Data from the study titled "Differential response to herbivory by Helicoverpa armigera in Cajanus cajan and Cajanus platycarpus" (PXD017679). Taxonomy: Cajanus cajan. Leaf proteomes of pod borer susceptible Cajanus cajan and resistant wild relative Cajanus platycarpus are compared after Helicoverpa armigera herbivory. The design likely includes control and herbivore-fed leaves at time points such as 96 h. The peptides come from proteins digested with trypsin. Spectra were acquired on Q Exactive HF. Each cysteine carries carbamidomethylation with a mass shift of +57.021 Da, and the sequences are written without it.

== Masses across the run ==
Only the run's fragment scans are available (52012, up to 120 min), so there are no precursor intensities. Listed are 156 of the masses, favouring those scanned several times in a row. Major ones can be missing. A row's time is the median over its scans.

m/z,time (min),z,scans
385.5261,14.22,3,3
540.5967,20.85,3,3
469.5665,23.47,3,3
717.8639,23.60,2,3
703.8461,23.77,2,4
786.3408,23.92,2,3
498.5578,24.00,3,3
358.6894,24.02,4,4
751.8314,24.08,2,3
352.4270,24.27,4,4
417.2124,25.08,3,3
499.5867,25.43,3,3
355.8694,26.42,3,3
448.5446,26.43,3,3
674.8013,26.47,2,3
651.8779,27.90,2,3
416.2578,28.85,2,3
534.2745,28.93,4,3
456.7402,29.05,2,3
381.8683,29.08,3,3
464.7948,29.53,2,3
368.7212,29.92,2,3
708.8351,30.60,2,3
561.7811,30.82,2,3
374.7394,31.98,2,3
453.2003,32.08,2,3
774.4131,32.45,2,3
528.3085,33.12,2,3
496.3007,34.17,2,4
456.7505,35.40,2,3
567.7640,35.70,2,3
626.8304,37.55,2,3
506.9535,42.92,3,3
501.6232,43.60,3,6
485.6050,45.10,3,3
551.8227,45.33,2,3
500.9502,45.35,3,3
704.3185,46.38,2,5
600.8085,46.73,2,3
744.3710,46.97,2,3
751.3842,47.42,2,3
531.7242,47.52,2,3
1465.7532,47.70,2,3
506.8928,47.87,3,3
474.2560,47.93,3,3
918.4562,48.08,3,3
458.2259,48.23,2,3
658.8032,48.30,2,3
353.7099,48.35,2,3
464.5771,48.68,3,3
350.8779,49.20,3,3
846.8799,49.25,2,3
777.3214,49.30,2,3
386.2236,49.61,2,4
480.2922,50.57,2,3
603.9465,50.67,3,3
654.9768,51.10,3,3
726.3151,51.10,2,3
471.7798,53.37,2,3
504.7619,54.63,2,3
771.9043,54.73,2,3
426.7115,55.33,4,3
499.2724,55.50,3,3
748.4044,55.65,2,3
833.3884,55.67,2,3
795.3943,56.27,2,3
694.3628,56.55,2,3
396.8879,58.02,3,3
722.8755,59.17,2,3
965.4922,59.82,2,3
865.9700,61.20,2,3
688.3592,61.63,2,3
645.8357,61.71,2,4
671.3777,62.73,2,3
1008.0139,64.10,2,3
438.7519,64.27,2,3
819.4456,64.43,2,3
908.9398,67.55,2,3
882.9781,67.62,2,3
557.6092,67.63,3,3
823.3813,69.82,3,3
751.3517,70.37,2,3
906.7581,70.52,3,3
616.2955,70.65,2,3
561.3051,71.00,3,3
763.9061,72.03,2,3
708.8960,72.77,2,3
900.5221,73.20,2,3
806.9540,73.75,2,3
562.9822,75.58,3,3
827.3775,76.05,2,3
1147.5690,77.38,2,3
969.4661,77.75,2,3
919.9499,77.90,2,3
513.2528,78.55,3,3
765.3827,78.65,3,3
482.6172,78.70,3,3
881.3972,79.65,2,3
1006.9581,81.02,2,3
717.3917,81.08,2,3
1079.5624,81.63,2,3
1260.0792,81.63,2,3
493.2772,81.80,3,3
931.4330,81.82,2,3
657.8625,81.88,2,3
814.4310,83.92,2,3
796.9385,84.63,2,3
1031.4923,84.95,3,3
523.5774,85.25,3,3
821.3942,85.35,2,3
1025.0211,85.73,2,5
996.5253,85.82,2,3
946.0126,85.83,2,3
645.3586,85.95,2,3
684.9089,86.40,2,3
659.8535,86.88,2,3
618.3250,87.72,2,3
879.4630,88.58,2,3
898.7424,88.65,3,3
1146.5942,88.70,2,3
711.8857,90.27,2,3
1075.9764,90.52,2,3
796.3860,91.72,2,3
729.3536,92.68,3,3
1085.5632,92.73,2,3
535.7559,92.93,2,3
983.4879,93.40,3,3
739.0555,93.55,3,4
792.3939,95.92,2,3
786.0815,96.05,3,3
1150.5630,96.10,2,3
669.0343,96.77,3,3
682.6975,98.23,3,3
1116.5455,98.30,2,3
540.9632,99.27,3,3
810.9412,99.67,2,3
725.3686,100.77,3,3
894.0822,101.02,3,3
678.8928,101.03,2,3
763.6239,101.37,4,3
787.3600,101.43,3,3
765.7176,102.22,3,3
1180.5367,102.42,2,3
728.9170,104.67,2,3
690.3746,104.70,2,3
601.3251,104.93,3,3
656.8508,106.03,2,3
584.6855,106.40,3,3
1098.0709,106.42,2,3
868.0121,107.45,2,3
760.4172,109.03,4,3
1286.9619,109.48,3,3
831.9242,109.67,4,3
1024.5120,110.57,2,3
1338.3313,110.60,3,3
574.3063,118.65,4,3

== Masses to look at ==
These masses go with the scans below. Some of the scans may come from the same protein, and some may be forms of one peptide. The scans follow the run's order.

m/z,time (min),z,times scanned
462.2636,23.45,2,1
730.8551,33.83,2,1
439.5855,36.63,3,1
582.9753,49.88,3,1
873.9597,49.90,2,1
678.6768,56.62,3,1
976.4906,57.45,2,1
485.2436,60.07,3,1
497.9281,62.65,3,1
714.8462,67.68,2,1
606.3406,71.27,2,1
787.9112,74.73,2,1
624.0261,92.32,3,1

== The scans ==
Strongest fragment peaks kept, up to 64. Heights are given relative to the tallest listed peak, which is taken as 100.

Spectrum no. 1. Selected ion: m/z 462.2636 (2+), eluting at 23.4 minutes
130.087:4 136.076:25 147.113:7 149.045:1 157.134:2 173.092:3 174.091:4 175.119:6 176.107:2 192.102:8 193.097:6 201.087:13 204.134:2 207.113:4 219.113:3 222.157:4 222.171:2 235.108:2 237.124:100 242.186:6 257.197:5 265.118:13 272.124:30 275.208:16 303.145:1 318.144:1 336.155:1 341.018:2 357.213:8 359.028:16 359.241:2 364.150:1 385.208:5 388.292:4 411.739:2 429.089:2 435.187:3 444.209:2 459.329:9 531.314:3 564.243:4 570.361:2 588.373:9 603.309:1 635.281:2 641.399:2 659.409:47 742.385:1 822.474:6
Marked peaks:
ion	m/z
y1-NH3	130.087
imm. Y	136.076
y1	147.113
internal AE-CO	173.092
internal AE	201.087
internal YA-CO	207.113
internal YA	235.108
a2	237.124
internal IK	242.186
y2-H2O	257.197
b2	265.118
internal AEA	272.124
y2	275.208
b3-H2O	318.144
b3	336.155
internal YAE	364.150
internal AEAI	385.208
y3	388.292
y7++	411.739
internal YAEA	435.187
y4	459.329
y5-H2O	570.361
y5	588.373
y6-H2O	641.399
y6	659.409
y7	822.474
Putative peptide: TYAEAIKK - high, 99%
Protein: UDP-glucuronate decarboxylase (KK1_026348, A0A151SAJ3)

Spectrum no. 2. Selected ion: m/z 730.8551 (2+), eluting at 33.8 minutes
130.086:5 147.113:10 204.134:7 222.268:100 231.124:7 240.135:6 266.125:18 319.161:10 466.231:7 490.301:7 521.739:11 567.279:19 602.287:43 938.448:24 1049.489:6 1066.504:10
Marked peaks:
ion	m/z
y1-NH3	130.086
y1	147.113
b2-H2O	240.135
internal HQ	266.125
y3	319.161
y4	466.231
y5	567.279
y10++	602.287
y8	938.448
y9-NH3	1049.489
y9	1066.504
Putative peptide: EKHQEEITFGDK - high, 99%
Protein: Delta-1-pyrroline-5-carboxylate synthase (KK1_020995, A0A151UBT2)

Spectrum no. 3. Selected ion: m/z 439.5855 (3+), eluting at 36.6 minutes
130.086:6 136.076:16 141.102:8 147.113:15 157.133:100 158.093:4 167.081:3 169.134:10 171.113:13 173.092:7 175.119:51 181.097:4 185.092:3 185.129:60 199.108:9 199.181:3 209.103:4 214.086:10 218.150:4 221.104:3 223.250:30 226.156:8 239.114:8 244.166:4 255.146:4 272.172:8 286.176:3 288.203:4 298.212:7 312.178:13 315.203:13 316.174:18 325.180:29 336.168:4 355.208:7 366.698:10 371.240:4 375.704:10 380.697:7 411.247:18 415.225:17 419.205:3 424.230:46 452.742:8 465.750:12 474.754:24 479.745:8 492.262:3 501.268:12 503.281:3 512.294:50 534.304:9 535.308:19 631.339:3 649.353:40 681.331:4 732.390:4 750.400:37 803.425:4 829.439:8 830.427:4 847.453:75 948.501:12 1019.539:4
Marked peaks:
ion	m/z
a2	157.133
y1-NH3	158.093
internal TP-CO	171.113
internal AT	173.092
y1	175.119
internal TP-H2O	181.097
b2	185.129
internal TP	199.108
internal TH-H2O	221.104
internal TH	239.114
internal LAT	286.176
b3	298.212
y2	312.178
y5-H2O++	316.174
y5++	325.180
internal PTH	336.168
y6-H2O++	366.698
y6++	375.704
y3	411.247
y7-H2O++	415.225
y7++	424.230
y8-H2O++	465.750
y8++	474.754
y9-H2O++	501.268
y4	512.294
y5-H2O	631.339
y5	649.353
y6-H2O	732.390
y6	750.400
y7-H2O	829.439
y7-NH3	830.427
y7	847.453
y8	948.501
y9	1019.539
Putative peptide: ALLATPTHTVHR - high, 99%
Protein: Sodium/hydrogen exchanger 2 (KK1_007093, A0A151U547)

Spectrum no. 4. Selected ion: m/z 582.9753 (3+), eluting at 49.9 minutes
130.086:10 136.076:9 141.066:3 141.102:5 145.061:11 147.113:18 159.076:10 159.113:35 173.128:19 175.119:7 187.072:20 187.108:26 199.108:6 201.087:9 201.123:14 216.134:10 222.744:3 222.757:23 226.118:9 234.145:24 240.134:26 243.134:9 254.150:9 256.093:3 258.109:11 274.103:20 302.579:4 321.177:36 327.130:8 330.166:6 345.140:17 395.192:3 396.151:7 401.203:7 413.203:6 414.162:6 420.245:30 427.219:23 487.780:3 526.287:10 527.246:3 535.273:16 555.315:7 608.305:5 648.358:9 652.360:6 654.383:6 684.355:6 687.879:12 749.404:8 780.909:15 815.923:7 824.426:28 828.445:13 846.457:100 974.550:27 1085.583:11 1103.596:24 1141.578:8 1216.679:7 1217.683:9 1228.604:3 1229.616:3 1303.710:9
Marked peaks:
ion	m/z
y1-NH3	130.086
internal AS-H2O	141.066
internal SG	145.061
y1	147.113
internal AS	159.076
a2	159.113
internal SL-CO	173.128
internal GE	187.072
b2	187.108
internal PT	199.108
internal EA	201.087
internal SL	201.123
a3	216.134
b3-H2O	226.118
y2	234.145
internal LE	243.134
internal SGE-H2O	256.093
internal GEA	258.109
internal SGE	274.103
y3	321.177
internal SLE	330.166
internal SGEA	345.140
internal EASL	401.203
y4	420.245
internal PTID	427.219
y9++	487.780
internal PTIDV	526.287
y5	535.273
y6	648.358
y12++	652.360
y13++	687.879
y7	749.404
y15++	780.909
y16++	824.426
y8-H2O	828.445
y8	846.457
y9	974.550
y10-H2O	1085.583
y10	1103.596
y11	1216.679
y11 isotope	1217.683
y12	1303.710
Putative peptide: VSGEASLEKPTIDVSSK - high, 99%
Protein: UDP-glucuronate decarboxylase (KK1_026348, A0A151SAJ3)

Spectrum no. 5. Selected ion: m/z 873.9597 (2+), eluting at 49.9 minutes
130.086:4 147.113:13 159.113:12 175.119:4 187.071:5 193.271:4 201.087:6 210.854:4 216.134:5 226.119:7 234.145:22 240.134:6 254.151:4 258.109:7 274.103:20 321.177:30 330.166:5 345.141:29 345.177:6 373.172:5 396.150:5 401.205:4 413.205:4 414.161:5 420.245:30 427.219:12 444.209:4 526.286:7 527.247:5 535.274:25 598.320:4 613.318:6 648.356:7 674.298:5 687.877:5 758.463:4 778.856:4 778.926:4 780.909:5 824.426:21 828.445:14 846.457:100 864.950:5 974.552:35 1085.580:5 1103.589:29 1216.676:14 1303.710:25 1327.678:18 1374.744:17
Same neutral mass as scan 4, at another charge and at about the same time. The peaks in common include that scan's y8, y9, y10, y11, y12, y13++, y15++ and y16++.
Marked peaks:
ion	m/z
y1-NH3	130.086
y1	147.113
a2	159.113
internal GE	187.071
internal EA	201.087
a3	216.134
b3-H2O	226.119
y2	234.145
internal GEA	258.109
internal SGE	274.103
y3	321.177
internal SLE	330.166
internal SGEA	345.141
a4	345.177
b4	373.172
internal EASL	401.205
y4	420.245
internal PTID	427.219
b5	444.209
internal PTIDV	526.286
y5	535.274
internal PTIDVS	613.318
y6	648.356
y13++	687.877
y15++	780.909
y16++	824.426
y8-H2O	828.445
y8	846.457
prec-H2O++	864.950
y9	974.552
y10-H2O	1085.580
y10	1103.589
y11	1216.676
y12	1303.710
b13	1327.678
y13	1374.744
Putative peptide: VSGEASLEKPTIDVSSK - high, 99%
Protein: UDP-glucuronate decarboxylase (KK1_026348, A0A151SAJ3)

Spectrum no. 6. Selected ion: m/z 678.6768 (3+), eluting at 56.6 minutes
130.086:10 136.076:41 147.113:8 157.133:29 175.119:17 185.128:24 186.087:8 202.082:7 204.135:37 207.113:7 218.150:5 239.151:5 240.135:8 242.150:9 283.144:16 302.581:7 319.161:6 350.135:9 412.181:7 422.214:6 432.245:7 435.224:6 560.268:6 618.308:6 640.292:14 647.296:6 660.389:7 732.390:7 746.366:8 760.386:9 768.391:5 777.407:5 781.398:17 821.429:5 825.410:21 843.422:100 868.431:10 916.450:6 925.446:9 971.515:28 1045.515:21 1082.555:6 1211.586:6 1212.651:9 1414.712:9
Marked peaks:
ion	m/z
y1-NH3	130.086
y1	147.113
a2	157.133
b2	185.128
internal AN	186.087
internal NS	202.082
y2	204.135
internal LQ	242.150
y3	319.161
internal FSD	350.135
internal PQGE	412.181
y8++	422.214
y4	432.245
y6	618.308
internal PQGELD	640.292
y7	746.366
y14++	781.398
y8-H2O	825.410
y8	843.422
y16++	868.431
y17-H2O++	916.450
y17++	925.446
y9	971.515
y10-NH3	1082.555
y11	1212.651
y13	1414.712
Putative peptide: LANSSFSDLQKPQGELDGK - high, 99%
Protein: Delta-1-pyrroline-5-carboxylate synthase (KK1_020995, A0A151UBT2)

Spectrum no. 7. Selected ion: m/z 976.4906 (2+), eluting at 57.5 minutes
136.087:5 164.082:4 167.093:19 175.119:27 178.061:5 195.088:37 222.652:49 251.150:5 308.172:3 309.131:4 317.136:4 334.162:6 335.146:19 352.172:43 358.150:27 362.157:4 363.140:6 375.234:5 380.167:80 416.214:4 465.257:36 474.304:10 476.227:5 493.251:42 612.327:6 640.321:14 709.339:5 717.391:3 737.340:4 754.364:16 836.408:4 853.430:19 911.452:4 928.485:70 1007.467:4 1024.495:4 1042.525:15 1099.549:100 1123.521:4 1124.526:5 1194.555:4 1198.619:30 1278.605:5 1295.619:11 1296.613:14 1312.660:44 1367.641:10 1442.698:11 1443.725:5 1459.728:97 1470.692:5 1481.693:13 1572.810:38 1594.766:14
Marked peaks:
ion	m/z
internal GH-CO	167.093
y1	175.119
internal GH	195.088
internal HI	251.150
internal GHI	308.172
internal NGH	309.131
a4	352.172
b4-H2O	362.157
b4-NH3	363.140
y3	375.234
b4	380.167
a5	465.257
y4	474.304
b5-NH3	476.227
b5	493.251
a6	612.327
b6	640.321
y6	717.391
b7-NH3	737.340
b7	754.364
b8-NH3	836.408
b8	853.430
y8-NH3	911.452
y8	928.485
b10-NH3	1007.467
b10	1024.495
y9	1042.525
y10	1099.549
y11	1198.619
y12	1312.660
y13-NH3	1442.698
y13	1459.728
y14	1572.810
Putative peptide: ANGHIFNVGNPNNEVTVR - high, 99%
Protein: UDP-glucuronate decarboxylase (KK1_026348, A0A151SAJ3)

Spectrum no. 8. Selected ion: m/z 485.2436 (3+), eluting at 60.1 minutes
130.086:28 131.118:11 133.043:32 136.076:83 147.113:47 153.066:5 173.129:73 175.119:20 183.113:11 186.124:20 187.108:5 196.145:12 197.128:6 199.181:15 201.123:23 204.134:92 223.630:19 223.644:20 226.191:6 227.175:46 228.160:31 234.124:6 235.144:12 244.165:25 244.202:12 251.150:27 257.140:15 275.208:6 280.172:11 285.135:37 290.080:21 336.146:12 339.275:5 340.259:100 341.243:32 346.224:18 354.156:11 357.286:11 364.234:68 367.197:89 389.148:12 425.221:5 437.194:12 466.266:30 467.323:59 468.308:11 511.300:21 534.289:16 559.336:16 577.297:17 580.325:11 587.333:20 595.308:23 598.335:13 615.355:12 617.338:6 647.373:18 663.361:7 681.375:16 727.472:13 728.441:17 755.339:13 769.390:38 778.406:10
Marked peaks:
ion	m/z
y1-NH3	130.086
imm. C(cam)	133.043
imm. Y	136.076
y1	147.113
y2-H2O	186.124
y2-NH3	187.108
a2	199.181
y2	204.134
b2	227.175
internal IH	251.150
internal HF-CO	257.140
internal HF	285.135
internal CE	290.080
b3-H2O	346.224
b3	364.234
y3	367.197
internal CEV	389.148
y4	466.266
b4	511.300
y5-H2O	577.297
b5-H2O	580.325
y5	595.308
b5	598.335
b6-H2O	681.375
y6	755.339
Putative peptide: LIHFSTCEVYGK - high, 99%
Protein: UDP-glucuronate decarboxylase (KK1_026348, A0A151SAJ3)

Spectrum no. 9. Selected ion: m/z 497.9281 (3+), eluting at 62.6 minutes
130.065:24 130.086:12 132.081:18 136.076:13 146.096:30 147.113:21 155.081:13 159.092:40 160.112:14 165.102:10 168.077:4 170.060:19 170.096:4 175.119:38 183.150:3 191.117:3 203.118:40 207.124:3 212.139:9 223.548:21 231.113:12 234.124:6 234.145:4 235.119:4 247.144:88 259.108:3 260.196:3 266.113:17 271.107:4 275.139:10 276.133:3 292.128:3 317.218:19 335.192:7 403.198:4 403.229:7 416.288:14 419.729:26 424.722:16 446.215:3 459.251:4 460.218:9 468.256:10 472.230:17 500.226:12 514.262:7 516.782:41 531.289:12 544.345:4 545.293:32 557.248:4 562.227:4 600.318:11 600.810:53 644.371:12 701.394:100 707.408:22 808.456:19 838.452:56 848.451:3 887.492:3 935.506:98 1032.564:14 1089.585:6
Marked peaks: no assignments
Putative peptide: unassigned
Seems to contain ions of: WTYQVGLK, 2+, precursor 497.77. Ions: y1 147.113, y2 260.196, y3 317.218, y4 416.288, y5 544.345, y6 707.408, y7 808.456

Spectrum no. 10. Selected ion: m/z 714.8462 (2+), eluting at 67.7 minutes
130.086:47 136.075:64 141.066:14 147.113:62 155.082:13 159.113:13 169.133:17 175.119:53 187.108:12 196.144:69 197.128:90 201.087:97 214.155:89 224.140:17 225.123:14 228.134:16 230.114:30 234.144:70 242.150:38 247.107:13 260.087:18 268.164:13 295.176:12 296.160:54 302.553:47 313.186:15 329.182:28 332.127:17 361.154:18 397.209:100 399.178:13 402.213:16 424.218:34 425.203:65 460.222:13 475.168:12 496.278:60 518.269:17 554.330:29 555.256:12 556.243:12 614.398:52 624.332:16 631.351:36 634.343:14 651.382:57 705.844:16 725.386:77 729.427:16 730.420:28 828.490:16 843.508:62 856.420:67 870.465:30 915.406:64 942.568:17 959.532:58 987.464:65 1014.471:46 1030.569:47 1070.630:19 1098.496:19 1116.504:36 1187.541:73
Marked peaks:
ion	m/z
y1-NH3	130.086
imm. Y	136.075
y1	147.113
internal AE	201.087
a2	214.155
b2-H2O	224.140
b2-NH3	225.123
internal QV	228.134
internal TQ	230.114
y2	234.144
b2	242.150
b3-H2O	295.176
b3-NH3	296.160
b3	313.186
internal TQV	329.182
internal AEM	332.127
internal MTQ	361.154
y3	397.209
b4-H2O	424.218
b4-NH3	425.203
internal MTQV	460.222
y4	496.278
b5-H2O	555.256
b5-NH3	556.243
y5	624.332
prec-H2O++	705.844
y6	725.386
y7	856.420
b8-H2O	915.406
y8	987.464
b9-H2O	1014.471
y9-H2O	1098.496
y9	1116.504
y10	1187.541
Putative peptide: QLAEMMTQVYSK - high, 99%
Protein: UDP-glucuronate decarboxylase (KK1_026348, A0A151SAJ3)

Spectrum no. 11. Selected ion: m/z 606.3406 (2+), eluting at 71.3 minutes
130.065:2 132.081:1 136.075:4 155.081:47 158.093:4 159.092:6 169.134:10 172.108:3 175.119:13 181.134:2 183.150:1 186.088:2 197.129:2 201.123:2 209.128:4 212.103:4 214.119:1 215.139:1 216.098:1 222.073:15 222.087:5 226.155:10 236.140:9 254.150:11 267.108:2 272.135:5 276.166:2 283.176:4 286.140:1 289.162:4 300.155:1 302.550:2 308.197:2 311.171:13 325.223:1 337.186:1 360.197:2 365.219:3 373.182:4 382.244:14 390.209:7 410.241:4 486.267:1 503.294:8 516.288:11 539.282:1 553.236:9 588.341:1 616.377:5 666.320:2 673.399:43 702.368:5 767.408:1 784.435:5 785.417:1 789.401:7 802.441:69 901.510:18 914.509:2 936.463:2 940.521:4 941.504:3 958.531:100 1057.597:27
Marked peaks:
ion	m/z
b2	155.081
y1-NH3	158.093
internal PV-CO	169.134
y1	175.119
internal PV	197.129
internal LT	215.139
internal TN	216.098
a3	226.155
b3-H2O	236.140
b3	254.150
y2-NH3	272.135
a4	283.176
internal GVE	286.140
y2	289.162
internal EGL	300.155
b4	311.171
y3-NH3	373.182
a5	382.244
y3	390.209
b5	410.241
y4-NH3	486.267
y4	503.294
b6	539.282
y5	616.377
y6	673.399
y7-H2O	784.435
y7-NH3	785.417
y7	802.441
y8	901.510
y9-H2O	940.521
y9-NH3	941.504
y9	958.531
y10	1057.597
Putative peptide: GPVGVEGLLTNR - high, 99%
Protein: Delta-1-pyrroline-5-carboxylate synthase (KK1_020995, A0A151UBT2)

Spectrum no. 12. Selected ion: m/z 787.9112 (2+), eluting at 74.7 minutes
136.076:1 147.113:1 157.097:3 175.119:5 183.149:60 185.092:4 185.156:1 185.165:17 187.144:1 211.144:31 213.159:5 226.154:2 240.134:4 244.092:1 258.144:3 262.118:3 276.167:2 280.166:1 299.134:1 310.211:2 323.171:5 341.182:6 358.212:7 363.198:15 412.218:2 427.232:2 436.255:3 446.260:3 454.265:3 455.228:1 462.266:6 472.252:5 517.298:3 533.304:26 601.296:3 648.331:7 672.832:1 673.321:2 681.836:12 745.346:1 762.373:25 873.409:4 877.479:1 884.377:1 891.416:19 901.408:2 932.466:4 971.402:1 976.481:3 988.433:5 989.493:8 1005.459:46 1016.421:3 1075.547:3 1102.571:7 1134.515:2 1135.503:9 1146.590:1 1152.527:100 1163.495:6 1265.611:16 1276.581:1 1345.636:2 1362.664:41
Marked peaks:
ion	m/z
y1	175.119
internal IP-CO	183.149
a2	185.165
internal IP	211.144
b2	213.159
internal NE	244.092
internal FN	262.118
y2	276.167
b3	310.211
internal PIF	358.212
y3	363.198
y4	462.266
internal PIFN	472.252
y5	533.304
internal PIFNE	601.296
y6	648.331
y12-H2O++	672.832
y12-NH3++	673.321
y12++	681.836
y7-NH3	745.346
y7	762.373
y8-H2O	873.409
y8	891.416
y9-NH3	988.433
y9	1005.459
y10-H2O	1134.515
y10-NH3	1135.503
y10	1152.527
y11	1265.611
y12-NH3	1345.636
y12	1362.664
Putative peptide: VIPIFNENDAVSTR - high, 99%
Protein: Delta-1-pyrroline-5-carboxylate synthase (KK1_020995, A0A151UBT2)
Probably mixed in: GVTTIIGGGDSVAAVEK, 2+, precursor 787.43. Ions: y1 147.113, b2 157.097, b3 258.144, y4 446.260, y5 517.298, y10 932.466, y11 989.493, y12 1102.571

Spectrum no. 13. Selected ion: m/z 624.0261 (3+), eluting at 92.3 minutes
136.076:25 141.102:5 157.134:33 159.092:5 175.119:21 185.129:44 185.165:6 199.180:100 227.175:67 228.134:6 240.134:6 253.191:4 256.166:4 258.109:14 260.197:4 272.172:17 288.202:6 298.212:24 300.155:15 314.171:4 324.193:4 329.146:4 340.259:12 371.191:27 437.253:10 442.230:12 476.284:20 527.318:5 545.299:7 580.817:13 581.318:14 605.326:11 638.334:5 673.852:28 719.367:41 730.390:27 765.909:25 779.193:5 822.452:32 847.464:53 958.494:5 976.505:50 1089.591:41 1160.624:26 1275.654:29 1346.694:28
Marked peaks:
ion	m/z
internal LA-CO	157.134
y1	175.119
internal LA	185.129
a2	199.180
b2	227.175
internal AIA	256.166
internal ADA	258.109
y2	288.202
internal LLA	298.212
internal IAD	300.155
internal ALE	314.171
b3	340.259
internal AIAD	371.191
y4	476.284
y9++	545.299
y10++	580.817
y10++ isotope	581.318
y5	605.326
y11++	638.334
y12++	673.852
y6	719.367
y13++	730.390
y14++	765.909
y15++	822.452
y7	847.464
y8-H2O	958.494
y8	976.505
y9	1089.591
y10	1160.624
y11	1275.654
y12	1346.694
Putative peptide: ILLAIADALEKNESTIR - high, 99%
Protein: Delta-1-pyrroline-5-carboxylate synthase (KK1_020995, A0A151UBT2)

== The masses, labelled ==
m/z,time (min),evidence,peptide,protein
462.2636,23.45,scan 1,TYAEAIKK,UDP-glucuronate decarboxylase (A0A151SAJ3)
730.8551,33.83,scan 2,EKHQEEITFGDK,Delta-1-pyrroline-5-carboxylate synthase (A0A151UBT2)
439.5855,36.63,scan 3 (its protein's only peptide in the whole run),ALLATPTHTVHR,Sodium/hydrogen exchanger 2 (A0A151U547) (rests on one peptide)
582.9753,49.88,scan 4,VSGEASLEKPTIDVSSK,UDP-glucuronate decarboxylase (A0A151SAJ3)
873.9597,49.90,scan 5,VSGEASLEKPTIDVSSK,UDP-glucuronate decarboxylase (A0A151SAJ3)
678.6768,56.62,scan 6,LANSSFSDLQKPQGELDGK,Delta-1-pyrroline-5-carboxylate synthase (A0A151UBT2)
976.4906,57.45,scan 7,ANGHIFNVGNPNNEVTVR,UDP-glucuronate decarboxylase (A0A151SAJ3)
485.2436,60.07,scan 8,LIHFSTCEVYGK,UDP-glucuronate decarboxylase (A0A151SAJ3)
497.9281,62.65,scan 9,unassigned,-
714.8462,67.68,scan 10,QLAEMMTQVYSK,UDP-glucuronate decarboxylase (A0A151SAJ3)
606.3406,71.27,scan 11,GPVGVEGLLTNR,Delta-1-pyrroline-5-carboxylate synthase (A0A151UBT2)
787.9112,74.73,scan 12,VIPIFNENDAVSTR,Delta-1-pyrroline-5-carboxylate synthase (A0A151UBT2)
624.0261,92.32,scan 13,ILLAIADALEKNESTIR,Delta-1-pyrroline-5-carboxylate synthase (A0A151UBT2)

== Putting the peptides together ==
- Scans 1, 4, 5, 7, 8 and 10: 5 peptides of UDP-glucuronate decarboxylase (KK1_026348, A0A151SAJ3). These scans cover residues 132-143, 280-326 and 372-379 of its 387 residues.
- Scans 2, 6, 11, 12 and 13: 5 peptides of Delta-1-pyrroline-5-carboxylate synthase (KK1_020995, A0A151UBT2). These scans cover residues 112-130, 186-199, 257-268, 357-373 and 721-732 of its 759 residues.